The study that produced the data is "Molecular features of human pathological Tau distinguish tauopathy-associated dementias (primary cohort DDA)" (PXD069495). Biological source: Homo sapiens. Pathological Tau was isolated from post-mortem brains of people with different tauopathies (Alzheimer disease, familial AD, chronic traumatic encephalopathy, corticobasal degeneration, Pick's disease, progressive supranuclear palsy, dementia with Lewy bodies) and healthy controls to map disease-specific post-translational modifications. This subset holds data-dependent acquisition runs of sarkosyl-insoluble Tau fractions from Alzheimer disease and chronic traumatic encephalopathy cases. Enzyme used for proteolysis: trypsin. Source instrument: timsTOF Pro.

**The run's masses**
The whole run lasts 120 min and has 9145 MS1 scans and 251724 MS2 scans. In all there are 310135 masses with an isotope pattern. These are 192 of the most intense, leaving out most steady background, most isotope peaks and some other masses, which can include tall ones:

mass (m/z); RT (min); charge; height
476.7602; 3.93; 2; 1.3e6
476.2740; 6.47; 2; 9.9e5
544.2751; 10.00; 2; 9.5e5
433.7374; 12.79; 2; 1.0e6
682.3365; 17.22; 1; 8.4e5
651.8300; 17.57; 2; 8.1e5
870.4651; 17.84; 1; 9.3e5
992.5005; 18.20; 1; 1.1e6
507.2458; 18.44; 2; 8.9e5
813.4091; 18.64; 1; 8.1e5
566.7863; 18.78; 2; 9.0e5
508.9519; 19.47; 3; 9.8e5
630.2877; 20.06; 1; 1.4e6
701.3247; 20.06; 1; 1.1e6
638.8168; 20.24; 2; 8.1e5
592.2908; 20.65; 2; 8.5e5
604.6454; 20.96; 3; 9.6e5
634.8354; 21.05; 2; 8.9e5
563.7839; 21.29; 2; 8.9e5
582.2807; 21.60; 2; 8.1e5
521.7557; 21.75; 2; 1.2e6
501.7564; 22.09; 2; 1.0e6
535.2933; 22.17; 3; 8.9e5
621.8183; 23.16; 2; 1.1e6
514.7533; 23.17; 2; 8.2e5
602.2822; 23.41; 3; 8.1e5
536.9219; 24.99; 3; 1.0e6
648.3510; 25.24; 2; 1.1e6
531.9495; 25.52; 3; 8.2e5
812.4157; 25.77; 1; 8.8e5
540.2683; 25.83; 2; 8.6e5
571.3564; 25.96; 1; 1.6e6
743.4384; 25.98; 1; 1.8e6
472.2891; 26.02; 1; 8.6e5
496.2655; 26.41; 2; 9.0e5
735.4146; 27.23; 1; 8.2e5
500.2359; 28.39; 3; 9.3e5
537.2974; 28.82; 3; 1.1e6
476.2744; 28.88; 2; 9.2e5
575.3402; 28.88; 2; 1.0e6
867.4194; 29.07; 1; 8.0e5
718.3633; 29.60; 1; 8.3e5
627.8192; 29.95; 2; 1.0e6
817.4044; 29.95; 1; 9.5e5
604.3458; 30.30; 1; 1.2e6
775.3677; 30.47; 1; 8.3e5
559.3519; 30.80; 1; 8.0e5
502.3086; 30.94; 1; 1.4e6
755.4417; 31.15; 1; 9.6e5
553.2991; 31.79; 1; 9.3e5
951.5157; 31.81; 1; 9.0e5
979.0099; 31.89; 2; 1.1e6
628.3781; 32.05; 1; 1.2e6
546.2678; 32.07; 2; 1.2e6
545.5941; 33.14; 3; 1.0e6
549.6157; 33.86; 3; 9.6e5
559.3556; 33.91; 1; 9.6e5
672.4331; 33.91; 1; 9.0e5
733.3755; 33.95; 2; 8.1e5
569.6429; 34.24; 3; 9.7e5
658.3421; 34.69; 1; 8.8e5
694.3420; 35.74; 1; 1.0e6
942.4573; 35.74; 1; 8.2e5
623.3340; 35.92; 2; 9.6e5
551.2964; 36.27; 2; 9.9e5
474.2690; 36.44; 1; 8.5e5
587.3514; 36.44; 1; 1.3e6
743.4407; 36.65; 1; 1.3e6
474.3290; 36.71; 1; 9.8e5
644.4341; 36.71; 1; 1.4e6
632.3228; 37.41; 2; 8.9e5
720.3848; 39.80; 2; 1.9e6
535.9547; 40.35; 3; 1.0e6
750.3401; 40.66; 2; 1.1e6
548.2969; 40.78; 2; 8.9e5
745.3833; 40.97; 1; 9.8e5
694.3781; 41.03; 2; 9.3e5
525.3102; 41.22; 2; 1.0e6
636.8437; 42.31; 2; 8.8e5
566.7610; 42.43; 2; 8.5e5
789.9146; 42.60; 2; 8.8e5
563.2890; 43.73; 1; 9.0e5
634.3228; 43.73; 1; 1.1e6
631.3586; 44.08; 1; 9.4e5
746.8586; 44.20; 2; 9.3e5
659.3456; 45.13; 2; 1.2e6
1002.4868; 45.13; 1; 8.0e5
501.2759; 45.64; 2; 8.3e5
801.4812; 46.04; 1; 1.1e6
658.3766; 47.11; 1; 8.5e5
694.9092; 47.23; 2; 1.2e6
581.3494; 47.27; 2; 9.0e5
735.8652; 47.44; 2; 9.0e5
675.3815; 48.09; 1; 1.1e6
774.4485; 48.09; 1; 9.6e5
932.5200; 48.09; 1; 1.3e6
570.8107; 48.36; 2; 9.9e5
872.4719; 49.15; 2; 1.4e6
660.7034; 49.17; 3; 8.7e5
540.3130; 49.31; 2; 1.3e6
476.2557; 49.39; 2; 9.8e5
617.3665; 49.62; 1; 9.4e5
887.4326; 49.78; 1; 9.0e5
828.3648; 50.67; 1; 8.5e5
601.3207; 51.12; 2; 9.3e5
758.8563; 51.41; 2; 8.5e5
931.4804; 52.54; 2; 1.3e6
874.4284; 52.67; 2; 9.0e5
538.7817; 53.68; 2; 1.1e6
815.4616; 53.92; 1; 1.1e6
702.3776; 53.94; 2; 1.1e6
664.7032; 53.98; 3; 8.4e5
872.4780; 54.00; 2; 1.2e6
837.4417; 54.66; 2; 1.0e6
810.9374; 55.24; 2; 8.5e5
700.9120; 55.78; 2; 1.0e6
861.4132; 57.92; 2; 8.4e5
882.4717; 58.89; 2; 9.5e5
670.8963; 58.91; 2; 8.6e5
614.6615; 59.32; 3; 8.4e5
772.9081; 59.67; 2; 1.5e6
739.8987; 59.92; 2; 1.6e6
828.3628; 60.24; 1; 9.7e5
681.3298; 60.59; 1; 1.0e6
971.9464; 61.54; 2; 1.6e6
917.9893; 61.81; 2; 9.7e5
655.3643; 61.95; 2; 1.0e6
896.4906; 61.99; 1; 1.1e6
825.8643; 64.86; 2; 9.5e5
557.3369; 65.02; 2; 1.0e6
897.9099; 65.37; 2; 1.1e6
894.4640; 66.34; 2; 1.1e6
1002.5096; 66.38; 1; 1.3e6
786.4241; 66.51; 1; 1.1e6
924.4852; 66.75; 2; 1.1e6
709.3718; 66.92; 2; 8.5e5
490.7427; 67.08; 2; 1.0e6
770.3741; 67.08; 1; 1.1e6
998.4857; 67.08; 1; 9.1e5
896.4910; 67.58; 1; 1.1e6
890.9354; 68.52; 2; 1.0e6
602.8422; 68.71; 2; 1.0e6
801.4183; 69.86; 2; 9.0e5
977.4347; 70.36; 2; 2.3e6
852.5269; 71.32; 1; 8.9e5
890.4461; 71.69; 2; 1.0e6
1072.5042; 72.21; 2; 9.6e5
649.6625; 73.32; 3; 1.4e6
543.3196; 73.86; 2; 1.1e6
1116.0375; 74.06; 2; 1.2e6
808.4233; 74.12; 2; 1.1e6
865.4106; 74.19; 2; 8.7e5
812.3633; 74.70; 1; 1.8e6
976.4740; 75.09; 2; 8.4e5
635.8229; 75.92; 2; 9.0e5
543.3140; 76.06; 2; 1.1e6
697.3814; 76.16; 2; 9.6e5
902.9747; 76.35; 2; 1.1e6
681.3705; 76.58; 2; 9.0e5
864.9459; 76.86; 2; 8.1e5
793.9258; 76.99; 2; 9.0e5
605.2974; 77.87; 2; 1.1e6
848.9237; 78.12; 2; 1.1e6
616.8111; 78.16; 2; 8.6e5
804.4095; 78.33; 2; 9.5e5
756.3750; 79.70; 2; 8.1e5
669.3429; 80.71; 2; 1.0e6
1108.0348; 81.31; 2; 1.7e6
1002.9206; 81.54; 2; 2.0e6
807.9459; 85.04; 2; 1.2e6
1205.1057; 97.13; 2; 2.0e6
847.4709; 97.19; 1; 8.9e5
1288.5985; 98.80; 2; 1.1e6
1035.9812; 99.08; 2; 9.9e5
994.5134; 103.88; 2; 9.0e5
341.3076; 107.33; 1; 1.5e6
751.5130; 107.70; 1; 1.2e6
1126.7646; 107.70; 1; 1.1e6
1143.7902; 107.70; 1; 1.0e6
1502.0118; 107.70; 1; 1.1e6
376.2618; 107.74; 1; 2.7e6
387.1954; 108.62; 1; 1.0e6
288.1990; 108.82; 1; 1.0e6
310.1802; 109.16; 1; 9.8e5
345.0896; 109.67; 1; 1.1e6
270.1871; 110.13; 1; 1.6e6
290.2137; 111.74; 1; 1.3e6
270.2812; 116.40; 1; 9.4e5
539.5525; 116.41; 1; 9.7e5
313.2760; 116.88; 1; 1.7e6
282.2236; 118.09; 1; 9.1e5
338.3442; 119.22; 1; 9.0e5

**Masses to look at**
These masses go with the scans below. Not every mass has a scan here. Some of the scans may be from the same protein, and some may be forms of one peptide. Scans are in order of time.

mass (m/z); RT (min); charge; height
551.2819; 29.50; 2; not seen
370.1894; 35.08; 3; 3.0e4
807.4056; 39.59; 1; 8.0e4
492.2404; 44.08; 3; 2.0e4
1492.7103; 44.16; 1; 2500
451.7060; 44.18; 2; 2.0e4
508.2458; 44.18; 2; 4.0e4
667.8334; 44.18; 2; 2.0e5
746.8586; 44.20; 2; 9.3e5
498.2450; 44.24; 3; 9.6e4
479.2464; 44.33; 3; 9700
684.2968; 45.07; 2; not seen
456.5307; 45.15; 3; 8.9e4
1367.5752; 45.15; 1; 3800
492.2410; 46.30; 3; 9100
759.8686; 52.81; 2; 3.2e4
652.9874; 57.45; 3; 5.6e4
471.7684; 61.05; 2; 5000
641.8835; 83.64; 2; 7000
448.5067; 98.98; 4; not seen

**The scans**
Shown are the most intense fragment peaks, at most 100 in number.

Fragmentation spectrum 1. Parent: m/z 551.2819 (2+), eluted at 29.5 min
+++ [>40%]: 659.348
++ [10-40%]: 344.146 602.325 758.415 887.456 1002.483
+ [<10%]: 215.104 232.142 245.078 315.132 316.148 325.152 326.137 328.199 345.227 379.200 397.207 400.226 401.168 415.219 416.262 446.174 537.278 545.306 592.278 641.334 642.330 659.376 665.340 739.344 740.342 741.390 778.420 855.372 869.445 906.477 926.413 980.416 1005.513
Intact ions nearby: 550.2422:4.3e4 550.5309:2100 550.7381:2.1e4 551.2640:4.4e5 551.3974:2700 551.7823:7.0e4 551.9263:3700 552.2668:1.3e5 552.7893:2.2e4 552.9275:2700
Ranking:
#1 VDEVGGEALGR, secure
From: Hemoglobin subunit beta (HBB, P68871) (or a close relative)
Peak labels:
215.104 → b2
232.142 → y2
245.078 → int(DE)
315.132 → int(GGEA)
316.148 → a3
326.137 → b3-H2O
328.199 → y3-NH3
344.146 → b3
345.227 → y3
401.168 → int(DEVG)
416.262 → y4
545.306 → y5
602.325 → y6
641.334 → y7-H2O
642.330 → y7-NH3
659.348 → y7
741.390 → y8-NH3
758.415 → y8
869.445 → y9-H2O
887.456 → y9
1002.483 → y10

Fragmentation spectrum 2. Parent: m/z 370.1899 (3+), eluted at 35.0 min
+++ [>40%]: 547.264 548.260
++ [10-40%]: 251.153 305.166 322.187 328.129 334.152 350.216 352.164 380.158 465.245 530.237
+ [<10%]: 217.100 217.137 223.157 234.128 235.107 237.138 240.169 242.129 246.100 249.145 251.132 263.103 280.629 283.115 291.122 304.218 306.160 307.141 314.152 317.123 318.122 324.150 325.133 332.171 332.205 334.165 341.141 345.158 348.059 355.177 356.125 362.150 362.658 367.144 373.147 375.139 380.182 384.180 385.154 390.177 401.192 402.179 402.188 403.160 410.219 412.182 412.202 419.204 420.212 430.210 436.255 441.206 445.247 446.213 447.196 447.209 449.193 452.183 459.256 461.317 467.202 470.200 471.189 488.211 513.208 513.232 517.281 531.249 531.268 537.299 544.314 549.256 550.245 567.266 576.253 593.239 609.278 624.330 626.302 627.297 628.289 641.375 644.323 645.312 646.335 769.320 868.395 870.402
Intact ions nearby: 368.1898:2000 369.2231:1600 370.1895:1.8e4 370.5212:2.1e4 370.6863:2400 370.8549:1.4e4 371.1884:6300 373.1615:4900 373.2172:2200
Ranking:
#1 LHVDPE[Dehydrated]NFR, probable
From: Hemoglobin subunit beta (HBB, P68871) (or a close relative)
Peak labels:
223.157 → a2
251.153 → b2
305.166 → y2-NH3
314.152 → y5-NH3(2+)
322.187 → y2
332.205 → b3-H2O
350.216 → b3
352.164 → int(HVD)
380.182 → y6(2+)
419.204 → y3-NH3
465.245 → b4
530.237 → y4-NH3
547.264 → y4
626.302 → y5-H2O
627.297 → y5-NH3
644.323 → y5

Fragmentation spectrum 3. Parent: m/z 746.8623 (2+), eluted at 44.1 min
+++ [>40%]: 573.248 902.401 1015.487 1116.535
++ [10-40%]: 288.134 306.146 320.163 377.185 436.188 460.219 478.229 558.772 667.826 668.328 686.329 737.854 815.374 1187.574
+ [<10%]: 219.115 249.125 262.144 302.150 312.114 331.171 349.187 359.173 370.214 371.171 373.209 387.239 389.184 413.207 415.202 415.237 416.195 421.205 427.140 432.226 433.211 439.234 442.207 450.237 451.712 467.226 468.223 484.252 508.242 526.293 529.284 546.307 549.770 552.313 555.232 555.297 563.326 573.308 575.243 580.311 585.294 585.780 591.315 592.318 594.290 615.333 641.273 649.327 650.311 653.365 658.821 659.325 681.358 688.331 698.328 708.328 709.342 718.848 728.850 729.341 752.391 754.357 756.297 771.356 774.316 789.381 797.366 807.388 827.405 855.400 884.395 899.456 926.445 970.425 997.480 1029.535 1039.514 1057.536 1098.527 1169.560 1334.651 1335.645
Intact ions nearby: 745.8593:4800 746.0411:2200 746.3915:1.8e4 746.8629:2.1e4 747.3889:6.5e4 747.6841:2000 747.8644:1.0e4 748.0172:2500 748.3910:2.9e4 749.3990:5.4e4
Ranking:
#1 GTFATLSELHC[Propionamide]DK, secure
From: Hemoglobin subunit beta (HBB, P68871) (or a close relative)
Peak labels:
219.115 → int(FA)
249.125 → int(TF)
262.144 → y2
288.134 → b3-H2O
302.150 → int(TFA-H2O)
306.146 → b3
312.114 → int(HC[Propionamide])
320.163 → int(TFA)
349.187 → a4
359.173 → b4-H2O
373.209 → int(ATLS)
377.185 → b4
427.140 → int(HC[Propionamide]D)
436.188 → y3
450.237 → a5
451.712 → y7(2+)
460.219 → b5-H2O
467.226 → int(SELH)
478.229 → b5
508.242 → y8(2+)
549.770 → y9-H2O(2+)
555.232 → y4-H2O
558.772 → y9(2+)
573.248 → y4
573.308 → b6-H2O
585.294 → y10-H2O(2+)
585.780 → y10-NH3(2+)
591.315 → b6
594.290 → y10(2+)
658.821 → y11-H2O(2+)
659.325 → y11-H2O(2+) 13C
667.826 → y11(2+)
668.328 → y5-H2O
686.329 → y5
709.342 → y12-H2O(2+)
737.854 → parent-H2O(2+)
789.381 → b8-H2O
797.366 → y6-H2O
807.388 → b8
815.374 → y6
884.395 → y7-H2O
902.401 → y7
997.480 → y8-H2O
1015.487 → y8
1029.535 → a10
1039.514 → b10-H2O
1057.536 → b10
1098.527 → y9-H2O
1116.535 → y9
1169.560 → y10-H2O
1187.574 → y10
1334.651 → y11
1335.645 → y11 13C

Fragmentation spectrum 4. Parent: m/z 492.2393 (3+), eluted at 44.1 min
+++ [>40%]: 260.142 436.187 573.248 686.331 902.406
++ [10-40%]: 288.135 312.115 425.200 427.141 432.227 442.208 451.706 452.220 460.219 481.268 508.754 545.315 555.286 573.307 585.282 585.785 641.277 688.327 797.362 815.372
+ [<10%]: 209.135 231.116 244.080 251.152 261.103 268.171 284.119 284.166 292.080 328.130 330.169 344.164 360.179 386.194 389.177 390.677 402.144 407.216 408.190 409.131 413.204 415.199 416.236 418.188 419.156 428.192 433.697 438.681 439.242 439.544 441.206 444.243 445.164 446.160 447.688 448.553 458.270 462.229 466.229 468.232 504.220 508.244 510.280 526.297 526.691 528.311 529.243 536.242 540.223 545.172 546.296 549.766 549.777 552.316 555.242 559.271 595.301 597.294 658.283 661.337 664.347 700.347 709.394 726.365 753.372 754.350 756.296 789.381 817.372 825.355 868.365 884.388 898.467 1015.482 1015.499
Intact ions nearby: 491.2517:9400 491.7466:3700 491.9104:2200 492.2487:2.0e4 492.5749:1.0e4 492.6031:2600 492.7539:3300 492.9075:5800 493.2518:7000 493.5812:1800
Compared with scan 3, this peptide measures about 18.01 Da lighter. The peaks in common include scan 3's y3, y4, y5, y6, y7, y7(2+), y8 and y8(2+). Shifted by that mass, divided by the ion's charge: that scan's b5 to 460.219, b6 to 573.307, b8 to 789.381, y9(2+) to 549.766, y10(2+) to 585.282.
Ranking:
#1 GTFAT[Dehydrated]LSELHC[Propionamide]DK, probable
From: Hemoglobin subunit beta (HBB, P68871) (or a close relative)
Peak labels:
251.152 → int(LH)
284.119 → int(HC[Propionamide]-CO)
288.135 → b3-H2O
312.115 → int(HC[Propionamide])
330.169 → int(LSE)
408.190 → y6(2+)
413.204 → int(T[Dehydrated]LSE)
419.156 → y3-NH3
425.200 → int(LHC[Propionamide])
427.141 → int(HC[Propionamide]D)
432.227 → a5
436.187 → y3
442.208 → b5-H2O
451.706 → y7(2+)
460.219 → b5
508.244 → y8(2+)
540.223 → int(LHC[Propionamide]D)
549.766 → y9(2+)
555.242 → y4-H2O
555.286 → b6-H2O
573.248 → y4
573.307 → b6
585.282 → y10(2+)
585.785 → y10(2+) 13C
686.331 → y5
700.347 → y12-H2O(2+)
789.381 → b8
797.362 → y6-H2O
815.372 → y6
884.388 → y7-H2O
902.406 → y7
1015.482 → y8

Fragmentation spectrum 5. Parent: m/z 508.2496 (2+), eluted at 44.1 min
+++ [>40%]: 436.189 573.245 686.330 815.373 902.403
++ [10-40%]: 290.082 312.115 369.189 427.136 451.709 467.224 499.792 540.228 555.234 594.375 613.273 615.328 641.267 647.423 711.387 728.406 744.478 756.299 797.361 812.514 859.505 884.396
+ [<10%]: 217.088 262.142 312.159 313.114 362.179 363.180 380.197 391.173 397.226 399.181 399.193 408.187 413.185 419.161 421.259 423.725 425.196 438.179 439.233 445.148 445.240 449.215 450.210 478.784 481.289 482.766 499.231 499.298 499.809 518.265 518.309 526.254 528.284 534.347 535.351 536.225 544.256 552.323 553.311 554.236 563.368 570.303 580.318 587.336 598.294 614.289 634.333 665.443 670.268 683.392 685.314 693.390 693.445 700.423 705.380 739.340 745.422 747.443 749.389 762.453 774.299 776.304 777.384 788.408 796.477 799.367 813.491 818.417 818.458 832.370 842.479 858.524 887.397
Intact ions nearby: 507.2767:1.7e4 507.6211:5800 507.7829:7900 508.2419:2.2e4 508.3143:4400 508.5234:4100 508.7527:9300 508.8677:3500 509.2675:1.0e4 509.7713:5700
Compared with scan 3, this peptide measures about 477.23 Da lighter. The peaks in common include scan 3's y2, y3, y4, y5, y6, y7 and y7(2+). Shifted by that mass: that scan's b10 to 580.318 (b5 here).
Ranking:
#1 LSELHC[Propionamide]DK, secure
From: Hemoglobin subunit beta (HBB, P68871) (or a close relative)
Peak labels:
262.142 → y2
312.159 → b3-H2O
380.197 → int(ELH)
399.181 → y6-H2O(2+)
408.187 → y6(2+)
419.161 → y3-NH3
425.196 → int(LHC[Propionamide])
436.189 → y3
451.709 → y7(2+)
467.224 → int(SELH)
540.228 → int(LHC[Propionamide]D)
554.236 → int(ELHC[Propionamide])
555.234 → y4-H2O
573.245 → y4
580.318 → b5
686.330 → y5
797.361 → y6-H2O
815.373 → y6
884.396 → y7-H2O
902.403 → y7

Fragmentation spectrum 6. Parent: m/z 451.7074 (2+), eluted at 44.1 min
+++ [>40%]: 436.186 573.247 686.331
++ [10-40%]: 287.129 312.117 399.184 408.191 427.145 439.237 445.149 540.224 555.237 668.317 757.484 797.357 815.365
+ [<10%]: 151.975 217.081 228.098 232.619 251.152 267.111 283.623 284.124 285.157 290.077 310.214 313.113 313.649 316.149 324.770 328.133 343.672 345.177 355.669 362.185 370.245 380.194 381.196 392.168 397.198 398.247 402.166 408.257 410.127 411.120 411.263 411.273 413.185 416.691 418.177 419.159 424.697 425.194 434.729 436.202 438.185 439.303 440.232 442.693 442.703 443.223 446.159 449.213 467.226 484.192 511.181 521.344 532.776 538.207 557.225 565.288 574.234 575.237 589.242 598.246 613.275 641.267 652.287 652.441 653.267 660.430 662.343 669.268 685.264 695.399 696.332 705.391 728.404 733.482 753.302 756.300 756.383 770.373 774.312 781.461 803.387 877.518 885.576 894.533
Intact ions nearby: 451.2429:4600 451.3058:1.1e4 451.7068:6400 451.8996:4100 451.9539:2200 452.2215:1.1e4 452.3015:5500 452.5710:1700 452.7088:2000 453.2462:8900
Compared with scan 5, this peptide measures about 113.08 Da lighter. The two peak together, so the shorter may have broken off the longer in the ion source. The peaks in common include that scan's y3, y4, y5, y6 and y6(2+). Moved by the same mass: scan 5's b5 to 467.226 (b4 here).
Ranking:
#1 SELHC[Propionamide]DK, secure
From: Hemoglobin subunit beta (HBB, P68871) (or a close relative)
Peak labels:
217.081 → b2
251.152 → int(LH)
287.129 → y4(2+)
343.672 → y5(2+)
362.185 → int(ELH-H2O)
380.194 → int(ELH)
399.184 → y6-H2O(2+)
408.191 → y6(2+)
418.177 → y3-H2O
419.159 → y3-NH3
425.194 → int(LHC[Propionamide])
436.186 → y3
442.703 → parent-H2O(2+)
449.213 → b4-H2O
467.226 → b4
540.224 → int(LHC[Propionamide]D)
555.237 → y4-H2O
573.247 → y4
613.275 → a5
641.267 → b5
668.317 → y5-H2O
686.331 → y5
756.300 → b6
797.357 → y6-H2O
815.365 → y6

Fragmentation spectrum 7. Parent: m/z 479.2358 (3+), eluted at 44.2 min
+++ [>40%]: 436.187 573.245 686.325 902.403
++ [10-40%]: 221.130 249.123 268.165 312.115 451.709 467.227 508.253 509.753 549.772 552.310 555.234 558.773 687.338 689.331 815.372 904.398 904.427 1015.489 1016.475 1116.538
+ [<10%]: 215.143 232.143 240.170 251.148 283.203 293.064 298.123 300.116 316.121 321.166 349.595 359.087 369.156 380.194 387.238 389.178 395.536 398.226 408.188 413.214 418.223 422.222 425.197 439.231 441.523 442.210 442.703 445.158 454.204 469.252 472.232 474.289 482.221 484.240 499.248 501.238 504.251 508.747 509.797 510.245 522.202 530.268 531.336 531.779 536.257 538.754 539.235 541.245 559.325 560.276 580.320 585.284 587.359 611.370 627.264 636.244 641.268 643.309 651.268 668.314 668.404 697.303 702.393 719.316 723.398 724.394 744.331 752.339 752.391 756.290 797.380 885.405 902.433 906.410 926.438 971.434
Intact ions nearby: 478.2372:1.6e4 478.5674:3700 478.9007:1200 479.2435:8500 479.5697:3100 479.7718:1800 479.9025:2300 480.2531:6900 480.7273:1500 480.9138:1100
Compared with scan 3, the neutral mass is about 57.02 Da lighter. The peaks in common include that scan's y5, y6, y7, y7(2+), y8, y8(2+), y9 and y9(2+). Shifted by that mass: that scan's b3 to 249.123 (b2 here).
Ranking:
#1 TFATLSELHC[Propionamide]DK, secure
From: Hemoglobin subunit beta (HBB, P68871) (or a close relative)
Peak labels:
221.130 → a2
249.123 → b2
251.148 → int(LH)
312.115 → int(HC[Propionamide])
380.194 → int(ELH)
408.188 → y6(2+)
425.197 → int(LHC[Propionamide])
436.187 → y3
442.703 → y7-H2O(2+)
451.709 → y7(2+)
467.227 → int(SELH)
499.248 → y8-H2O(2+)
508.253 → y8(2+)
549.772 → y9-H2O(2+)
555.234 → y4-H2O
558.773 → y9(2+)
573.245 → y4
585.284 → y10-H2O(2+)
668.314 → y5-H2O
686.325 → y5
815.372 → y6
902.403 → y7
1015.489 → y8
1116.538 → y9

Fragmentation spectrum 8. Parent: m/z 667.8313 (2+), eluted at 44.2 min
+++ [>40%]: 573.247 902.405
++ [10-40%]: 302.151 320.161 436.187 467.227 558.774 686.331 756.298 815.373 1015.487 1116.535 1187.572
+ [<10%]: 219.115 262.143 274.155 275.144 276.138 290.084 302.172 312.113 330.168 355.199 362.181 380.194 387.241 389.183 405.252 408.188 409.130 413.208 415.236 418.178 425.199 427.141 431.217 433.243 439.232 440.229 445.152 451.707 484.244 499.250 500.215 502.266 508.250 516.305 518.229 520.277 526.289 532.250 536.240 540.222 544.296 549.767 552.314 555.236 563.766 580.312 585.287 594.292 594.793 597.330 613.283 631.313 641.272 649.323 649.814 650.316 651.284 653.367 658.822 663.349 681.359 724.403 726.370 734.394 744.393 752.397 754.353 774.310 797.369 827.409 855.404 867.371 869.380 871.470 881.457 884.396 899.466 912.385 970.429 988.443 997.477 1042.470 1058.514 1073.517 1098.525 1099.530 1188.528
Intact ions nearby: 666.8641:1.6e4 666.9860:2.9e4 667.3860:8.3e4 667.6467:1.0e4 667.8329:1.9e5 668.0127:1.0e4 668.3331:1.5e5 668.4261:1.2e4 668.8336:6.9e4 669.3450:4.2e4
Against scan 7, this peptide measures about 101.04 Da lighter. Recurring here: that scan's y6, y6(2+), y7, y7(2+), y8, y8(2+), y9 and y9(2+).
Ranking:
#1 FATLSELHC[Propionamide]DK, secure
From: Hemoglobin subunit beta (HBB, P68871) (or a close relative)
Peak labels:
219.115 → b2
262.143 → y2
290.084 → int(C[Propionamide]D)
302.151 → b3-H2O
302.172 → int(TLS)
312.113 → int(HC[Propionamide])
320.161 → b3
330.168 → int(LSE)
362.181 → int(ELH-H2O)
380.194 → int(ELH)
405.252 → a4
408.188 → y6(2+)
415.236 → b4-H2O
418.178 → y3-H2O
425.199 → int(LHC[Propionamide])
427.141 → int(HC[Propionamide]D)
431.217 → int(TLSE)
433.243 → b4
436.187 → y3
451.707 → y7(2+)
467.227 → int(SELH)
499.250 → y8-H2O(2+)
502.266 → b5-H2O
508.250 → y8(2+)
520.277 → b5
540.222 → int(LHC[Propionamide]D)
549.767 → y9-H2O(2+)
555.236 → y4-H2O
558.774 → y9(2+)
573.247 → y4
585.287 → y10-H2O(2+)
594.292 → y10(2+)
594.793 → y10(2+) 13C
631.313 → b6-H2O
649.323 → b6
658.822 → parent-H2O(2+)
686.331 → y5
744.393 → b7-H2O
797.369 → y6-H2O
815.373 → y6
871.470 → a8
881.457 → b8-H2O
884.396 → y7-H2O
899.466 → b8
902.405 → y7
997.477 → y8-H2O
1015.487 → y8
1073.517 → b9
1098.525 → y9-H2O
1099.530 → y9-H2O 13C
1116.535 → y9
1187.572 → y10
1188.528 → b10

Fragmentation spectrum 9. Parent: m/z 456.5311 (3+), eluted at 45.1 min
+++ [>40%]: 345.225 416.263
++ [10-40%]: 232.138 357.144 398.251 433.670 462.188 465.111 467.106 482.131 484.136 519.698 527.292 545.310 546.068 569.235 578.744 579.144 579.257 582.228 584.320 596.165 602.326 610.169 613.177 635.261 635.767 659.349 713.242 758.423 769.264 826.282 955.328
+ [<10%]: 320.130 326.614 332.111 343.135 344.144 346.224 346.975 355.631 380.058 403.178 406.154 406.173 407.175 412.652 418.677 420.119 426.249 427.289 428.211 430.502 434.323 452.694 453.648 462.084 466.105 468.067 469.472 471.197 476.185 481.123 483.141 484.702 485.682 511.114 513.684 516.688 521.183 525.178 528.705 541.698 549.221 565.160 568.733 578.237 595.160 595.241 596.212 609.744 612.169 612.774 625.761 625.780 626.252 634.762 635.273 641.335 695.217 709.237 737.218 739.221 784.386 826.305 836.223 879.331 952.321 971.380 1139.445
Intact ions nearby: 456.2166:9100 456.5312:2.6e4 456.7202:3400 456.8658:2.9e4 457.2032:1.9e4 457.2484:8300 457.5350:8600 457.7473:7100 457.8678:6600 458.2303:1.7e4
Against scan 1, this peptide measures about 266.02 Da heavier. The peaks in common include that scan's y2, y3, y4, y5, y6, y7 and y8. Moved by the same mass: that scan's b3 to 610.169 (b5 here).
Ranking:
#1 VNVDEVGGEALGR with an iron(III) ion in place of three protons (+52.911 Da) (unlocalised), probable
From: Hemoglobin subunit beta (HBB, P68871) (or a close relative)
Peak labels:
232.138 → y2
345.225 → y3
398.251 → y4-H2O
416.263 → y4
428.211 → b4
527.292 → y5-H2O
545.310 → y5
568.733 → y11-H2O(2+)
584.320 → y6-H2O
602.326 → y6
610.169 → b5
625.761 → y12-H2O(2+)
626.252 → y12-NH3(2+)
634.762 → y12(2+)
635.261 → y12(2+) 13C
641.335 → y7-H2O
659.349 → y7
709.237 → b6
758.423 → y8
952.321 → b9

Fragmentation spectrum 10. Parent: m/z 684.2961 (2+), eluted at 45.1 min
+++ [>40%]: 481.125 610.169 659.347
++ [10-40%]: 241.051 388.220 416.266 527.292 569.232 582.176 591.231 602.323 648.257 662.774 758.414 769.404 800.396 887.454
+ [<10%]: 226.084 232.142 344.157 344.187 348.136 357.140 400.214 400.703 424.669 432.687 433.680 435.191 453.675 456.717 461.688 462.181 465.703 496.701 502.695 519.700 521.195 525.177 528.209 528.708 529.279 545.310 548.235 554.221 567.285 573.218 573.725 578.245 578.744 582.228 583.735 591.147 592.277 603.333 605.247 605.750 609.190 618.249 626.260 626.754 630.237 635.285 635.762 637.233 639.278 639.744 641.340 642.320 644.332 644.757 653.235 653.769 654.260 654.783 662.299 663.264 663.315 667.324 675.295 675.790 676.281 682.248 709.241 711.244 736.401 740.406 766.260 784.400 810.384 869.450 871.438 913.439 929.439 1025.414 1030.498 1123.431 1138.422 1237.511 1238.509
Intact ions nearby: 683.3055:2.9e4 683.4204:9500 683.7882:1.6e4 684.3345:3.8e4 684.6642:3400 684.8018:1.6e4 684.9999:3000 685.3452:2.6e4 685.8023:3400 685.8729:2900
The same neutral mass as scan 9, at another charge and at about the same time. A modification may sit on another residue here, which would move the fragments between the two sites. Recurring here: scan 9's b5, b6, y2, y4, y5, y6, y7 and y8.
Ranking:
#1 VNVDEVGGEALGR plus an iron(III) ion in place of three protons (+52.911 Da), site not determined, probable
From: Hemoglobin subunit beta (HBB, P68871) (or a close relative)
Peak labels:
232.142 → y2
416.266 → y4
481.125 → b4
527.292 → y5-H2O
528.209 → y10(2+)
528.708 → y10(2+) 13C
545.310 → y5
569.232 → y11-NH3(2+)
582.176 → a5
602.323 → y6
610.169 → b5
641.340 → y7-H2O
642.320 → y7-NH3
659.347 → y7
675.295 → parent-H2O(2+)
675.790 → parent-NH3(2+)
709.241 → b6
740.406 → y8-H2O
758.414 → y8
766.260 → b7
869.450 → y9-H2O
887.454 → y9

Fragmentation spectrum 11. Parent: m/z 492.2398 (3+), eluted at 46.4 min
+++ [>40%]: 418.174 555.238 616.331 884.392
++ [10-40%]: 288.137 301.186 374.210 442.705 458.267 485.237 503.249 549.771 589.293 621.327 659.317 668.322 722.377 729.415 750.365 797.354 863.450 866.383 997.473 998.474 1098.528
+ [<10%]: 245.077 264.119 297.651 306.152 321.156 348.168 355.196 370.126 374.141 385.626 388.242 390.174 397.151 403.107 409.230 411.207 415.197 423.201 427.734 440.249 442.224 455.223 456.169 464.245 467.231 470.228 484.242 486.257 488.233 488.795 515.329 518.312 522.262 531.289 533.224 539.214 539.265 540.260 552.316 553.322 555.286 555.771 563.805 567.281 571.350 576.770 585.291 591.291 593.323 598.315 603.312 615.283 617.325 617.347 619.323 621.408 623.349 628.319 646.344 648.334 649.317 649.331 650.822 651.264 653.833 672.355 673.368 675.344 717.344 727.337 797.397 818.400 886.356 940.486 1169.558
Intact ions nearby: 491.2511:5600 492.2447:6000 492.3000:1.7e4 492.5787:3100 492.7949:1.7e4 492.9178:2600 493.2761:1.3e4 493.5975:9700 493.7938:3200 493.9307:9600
Compared with scan 3, this peptide measures about 18.01 Da lighter. Moved by the same mass: that scan's y3 to 418.174, y4 to 555.238, y5 to 668.322, y6 to 797.354, y7 to 884.392.
Ranking:
#1 GTFATLSELHC[Propionamide]D[Dehydrated]K, probable
From: Hemoglobin subunit beta (HBB, P68871) (or a close relative)
Peak labels:
288.137 → b3-H2O
390.174 → y6-H2O(2+)
418.174 → y3
442.705 → y7(2+)
549.771 → y9(2+)
555.238 → y4
576.770 → y10-NH3(2+)
585.291 → y10(2+)
668.322 → y5
797.354 → y6
866.383 → y7-H2O
884.392 → y7
997.473 → y8
998.474 → y8 13C
1098.528 → y9
1169.558 → y10

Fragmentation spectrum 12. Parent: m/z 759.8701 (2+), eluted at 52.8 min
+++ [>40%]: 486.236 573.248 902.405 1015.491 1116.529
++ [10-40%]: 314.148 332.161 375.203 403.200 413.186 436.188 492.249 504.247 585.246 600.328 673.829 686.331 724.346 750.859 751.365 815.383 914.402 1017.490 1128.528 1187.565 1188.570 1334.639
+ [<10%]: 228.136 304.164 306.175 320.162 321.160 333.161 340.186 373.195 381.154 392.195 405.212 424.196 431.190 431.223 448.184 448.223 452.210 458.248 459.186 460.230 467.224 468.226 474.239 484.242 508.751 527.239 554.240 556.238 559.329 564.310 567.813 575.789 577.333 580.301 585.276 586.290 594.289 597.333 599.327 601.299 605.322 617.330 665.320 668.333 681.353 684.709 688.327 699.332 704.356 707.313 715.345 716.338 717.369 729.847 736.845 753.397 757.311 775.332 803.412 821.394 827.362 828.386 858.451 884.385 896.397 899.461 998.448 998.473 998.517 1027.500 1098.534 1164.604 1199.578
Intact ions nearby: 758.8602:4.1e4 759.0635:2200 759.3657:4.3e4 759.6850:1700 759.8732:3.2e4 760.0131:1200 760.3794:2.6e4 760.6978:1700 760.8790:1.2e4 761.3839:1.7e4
Relative to scan 3, this peptide measures about 26.02 Da heavier. The peaks in common include that scan's y5, y6, y7, y8, y9, y10, y10(2+) and y11. Moved by the same mass: that scan's b3 to 332.161, b4 to 403.200, b5 to 504.247, b6 to 617.330.
Ranking:
#1 [Delta:H(2)C(2)]-GTFATLSELHC[Propionamide]DK, probable
From: Hemoglobin subunit beta (HBB, P68871) (or a close relative)
Peak labels:
304.164 → a3
314.148 → b3-H2O
320.162 → int(TFA)
332.161 → b3
375.203 → a4
403.200 → b4
436.188 → y3
467.224 → int(SELH)
486.236 → b5-H2O
504.247 → b5
554.240 → int(ELHC[Propionamide])
573.248 → y4
594.289 → y10(2+)
599.327 → b6-H2O
617.330 → b6
686.331 → y5
704.356 → b7
750.859 → parent-H2O(2+)
751.365 → parent-NH3(2+)
815.383 → y6
884.385 → y7-H2O
902.405 → y7
998.473 → y8-NH3
1015.491 → y8
1098.534 → y9-H2O
1116.529 → y9
1187.565 → y10
1188.570 → y10 13C
1334.639 → y11

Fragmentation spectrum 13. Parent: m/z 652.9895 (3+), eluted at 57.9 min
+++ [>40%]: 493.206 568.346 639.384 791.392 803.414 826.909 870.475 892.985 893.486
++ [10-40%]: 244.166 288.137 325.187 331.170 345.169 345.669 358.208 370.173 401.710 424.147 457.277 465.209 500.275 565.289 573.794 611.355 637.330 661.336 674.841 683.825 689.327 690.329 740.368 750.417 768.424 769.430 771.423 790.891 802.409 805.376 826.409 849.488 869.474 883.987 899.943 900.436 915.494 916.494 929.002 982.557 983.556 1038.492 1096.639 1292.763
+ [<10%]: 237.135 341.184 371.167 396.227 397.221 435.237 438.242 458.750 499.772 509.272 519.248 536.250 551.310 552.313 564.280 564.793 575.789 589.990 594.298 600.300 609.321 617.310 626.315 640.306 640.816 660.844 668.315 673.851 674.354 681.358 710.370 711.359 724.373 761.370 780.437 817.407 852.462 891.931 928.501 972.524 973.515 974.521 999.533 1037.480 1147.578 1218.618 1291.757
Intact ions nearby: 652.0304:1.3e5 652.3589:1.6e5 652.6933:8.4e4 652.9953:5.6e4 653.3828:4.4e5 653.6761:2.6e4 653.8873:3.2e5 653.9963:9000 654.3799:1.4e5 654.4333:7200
Relative to scan 3, the neutral mass is about 464.24 Da heavier. Shifted by that mass, divided by the ion's charge: that scan's y4 to 1037.480 (y8 here), y7(2+) to 683.825 (y11(2+) here), y8(2+) to 740.368 (y12(2+) here), y9(2+) to 790.891 (y13(2+) here), y10(2+) to 826.409 (y14(2+) here).
Ranking:
#1 GTFATLSELHC[Propionamide]DKLHVD, secure
From: Hemoglobin subunit beta (HBB, P68871) (or a close relative)
Peak labels:
288.137 → b3-H2O
370.173 → y3
519.248 → y8(2+)
575.789 → y9(2+)
600.300 → y15(3+)
611.355 → y5
640.306 → y10(2+)
683.825 → y11(2+)
740.368 → y12(2+)
790.891 → y13(2+)
791.392 → y13(2+) 13C
817.407 → y14-H2O(2+)
826.409 → y14(2+)
826.909 → y14(2+) 13C
899.943 → y15(2+)
1037.480 → y8

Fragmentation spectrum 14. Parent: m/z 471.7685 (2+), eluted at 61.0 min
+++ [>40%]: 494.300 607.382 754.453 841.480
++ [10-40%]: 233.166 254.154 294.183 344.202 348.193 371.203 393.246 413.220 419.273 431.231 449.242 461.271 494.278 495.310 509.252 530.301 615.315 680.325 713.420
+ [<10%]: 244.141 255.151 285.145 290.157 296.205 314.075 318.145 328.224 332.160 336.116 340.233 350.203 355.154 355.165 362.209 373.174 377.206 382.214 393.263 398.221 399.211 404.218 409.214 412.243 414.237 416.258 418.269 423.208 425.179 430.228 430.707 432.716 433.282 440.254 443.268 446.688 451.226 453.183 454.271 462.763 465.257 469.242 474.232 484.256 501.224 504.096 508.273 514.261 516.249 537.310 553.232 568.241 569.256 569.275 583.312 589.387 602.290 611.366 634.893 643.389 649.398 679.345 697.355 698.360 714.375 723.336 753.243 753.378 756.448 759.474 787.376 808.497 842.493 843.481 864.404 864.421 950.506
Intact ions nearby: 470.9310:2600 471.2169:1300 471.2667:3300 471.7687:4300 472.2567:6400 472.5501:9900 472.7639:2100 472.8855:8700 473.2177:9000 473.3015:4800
Ranking:
#1 TSFITVFK, secure
From: Cullin-2 (CUL2, Q13617)
Peak labels:
294.183 → y2
318.145 → b3-H2O
348.193 → int(SFI)
362.209 → int(FIT)
412.243 → y7-H2O(2+)
431.231 → b4-H2O
449.242 → b4
462.763 → parent-H2O(2+)
494.300 → y4
607.382 → y5
754.453 → y6
841.480 → y7

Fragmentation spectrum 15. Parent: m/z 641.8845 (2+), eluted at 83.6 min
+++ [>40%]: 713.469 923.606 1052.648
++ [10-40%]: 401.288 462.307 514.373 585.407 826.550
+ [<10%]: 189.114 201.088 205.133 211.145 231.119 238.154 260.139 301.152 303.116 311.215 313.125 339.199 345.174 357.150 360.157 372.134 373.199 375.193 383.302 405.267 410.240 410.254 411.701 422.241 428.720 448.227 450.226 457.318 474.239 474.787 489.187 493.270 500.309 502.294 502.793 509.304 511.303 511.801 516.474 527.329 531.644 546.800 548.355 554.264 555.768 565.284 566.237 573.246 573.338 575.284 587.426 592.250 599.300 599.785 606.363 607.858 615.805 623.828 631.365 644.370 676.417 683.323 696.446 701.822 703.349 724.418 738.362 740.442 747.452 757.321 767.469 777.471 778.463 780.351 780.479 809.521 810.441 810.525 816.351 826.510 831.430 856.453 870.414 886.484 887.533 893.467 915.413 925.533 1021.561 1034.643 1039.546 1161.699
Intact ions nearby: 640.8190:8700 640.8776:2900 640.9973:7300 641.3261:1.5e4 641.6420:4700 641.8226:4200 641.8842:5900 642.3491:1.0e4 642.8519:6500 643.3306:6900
Ranking:
#1 MVEPLQAILIR, secure
From: Cullin-2 (CUL2, Q13617)
Peak labels:
211.145 → int(PL)
231.119 → b2
360.157 → b3
401.288 → y3
405.267 → y7-NH3(2+)
410.240 → int(PLQA)
462.307 → y8(2+)
514.373 → y4
585.407 → y5
696.446 → y6-NH3
713.469 → y6
809.521 → y7-NH3
826.550 → y7
923.606 → y8
1034.643 → y9-H2O
1052.648 → y9

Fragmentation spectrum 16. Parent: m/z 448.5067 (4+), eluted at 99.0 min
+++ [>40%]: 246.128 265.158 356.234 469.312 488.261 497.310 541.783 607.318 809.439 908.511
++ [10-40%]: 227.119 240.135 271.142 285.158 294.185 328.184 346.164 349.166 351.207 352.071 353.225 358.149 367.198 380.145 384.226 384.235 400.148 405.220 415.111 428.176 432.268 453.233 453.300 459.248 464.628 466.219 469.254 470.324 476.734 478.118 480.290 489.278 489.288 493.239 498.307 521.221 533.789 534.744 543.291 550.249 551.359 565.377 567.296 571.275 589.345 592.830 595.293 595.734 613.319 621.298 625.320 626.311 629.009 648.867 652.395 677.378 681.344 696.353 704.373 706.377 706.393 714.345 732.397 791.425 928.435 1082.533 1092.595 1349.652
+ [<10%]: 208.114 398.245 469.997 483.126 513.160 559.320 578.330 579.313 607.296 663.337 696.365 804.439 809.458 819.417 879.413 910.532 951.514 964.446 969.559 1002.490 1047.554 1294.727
Ranking:
#1 LLGNVLVC[Propionamide]VLAHHFGK, secure
From: Hemoglobin subunit beta (HBB, P68871) (or a close relative)
Peak labels:
271.142 → int(GNV)
285.158 → int(LGN)
346.164 → int(AHH)
351.207 → y3
384.226 → int(LGNV)
398.245 → b4
405.220 → y7(2+)
459.248 → int(LAHH)
469.312 → a5
480.290 → b5-NH3
488.261 → y4
497.310 → b5
541.783 → y9(2+)
625.320 → y5
696.353 → y6
809.439 → y7
908.511 → y8
1294.727 → y11

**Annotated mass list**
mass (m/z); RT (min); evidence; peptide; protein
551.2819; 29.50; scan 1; VDEVGGEALGR; HBB (or a close relative)
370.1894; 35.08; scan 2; LHVDPE[Dehydrated]NFR; HBB (or a close relative)
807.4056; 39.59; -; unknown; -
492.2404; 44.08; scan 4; GTFAT[Dehydrated]LSELHC[Propionamide]DK; HBB (or a close relative)
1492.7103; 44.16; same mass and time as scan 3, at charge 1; GTFATLSELHC[Propionamide]DK; HBB (or a close relative)
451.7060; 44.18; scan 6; SELHC[Propionamide]DK; HBB (or a close relative)
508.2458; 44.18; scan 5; LSELHC[Propionamide]DK; HBB (or a close relative)
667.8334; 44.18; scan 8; FATLSELHC[Propionamide]DK; HBB (or a close relative)
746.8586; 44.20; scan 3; GTFATLSELHC[Propionamide]DK; HBB (or a close relative)
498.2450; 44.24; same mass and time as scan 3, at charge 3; GTFATLSELHC[Propionamide]DK; HBB (or a close relative)
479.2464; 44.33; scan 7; TFATLSELHC[Propionamide]DK; HBB (or a close relative)
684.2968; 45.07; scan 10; VNVDEVGGEALGR and an iron(III) ion in place of three protons (+52.911 Da), position not fixed by the fragments; HBB (or a close relative)
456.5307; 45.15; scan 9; VNVDEVGGEALGR + an iron(III) ion in place of three protons (+52.911 Da) (site open); HBB (or a close relative)
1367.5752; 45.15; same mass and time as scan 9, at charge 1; VNVDEVGGEALGR with an iron(III) ion in place of three protons (+52.911 Da) (unlocalised); HBB (or a close relative)
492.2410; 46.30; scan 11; GTFATLSELHC[Propionamide]D[Dehydrated]K; HBB (or a close relative)
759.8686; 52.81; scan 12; [Delta:H(2)C(2)]-GTFATLSELHC[Propionamide]DK; HBB (or a close relative)
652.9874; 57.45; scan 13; GTFATLSELHC[Propionamide]DKLHVD; HBB (or a close relative)
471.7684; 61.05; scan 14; TSFITVFK; CUL2
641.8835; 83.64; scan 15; MVEPLQAILIR; CUL2
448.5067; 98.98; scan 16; LLGNVLVC[Propionamide]VLAHHFGK; HBB (or a close relative)

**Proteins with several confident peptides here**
- Scans 1, 2, 3, 4, 5, 6, 7, 8, 9, 10, 11, 12, 13 and 16: 10 peptides of Hemoglobin subunit beta (HBB, P68871). These scans cover residues 19-31 and 84-121 of its 147 residues. 3 of the peptides could also come from a close relative.
- Scans 14 and 15: 2 peptides of Cullin-2 (CUL2, Q13617). These scans cover residues 151-161 and 416-423 of its 745 residues.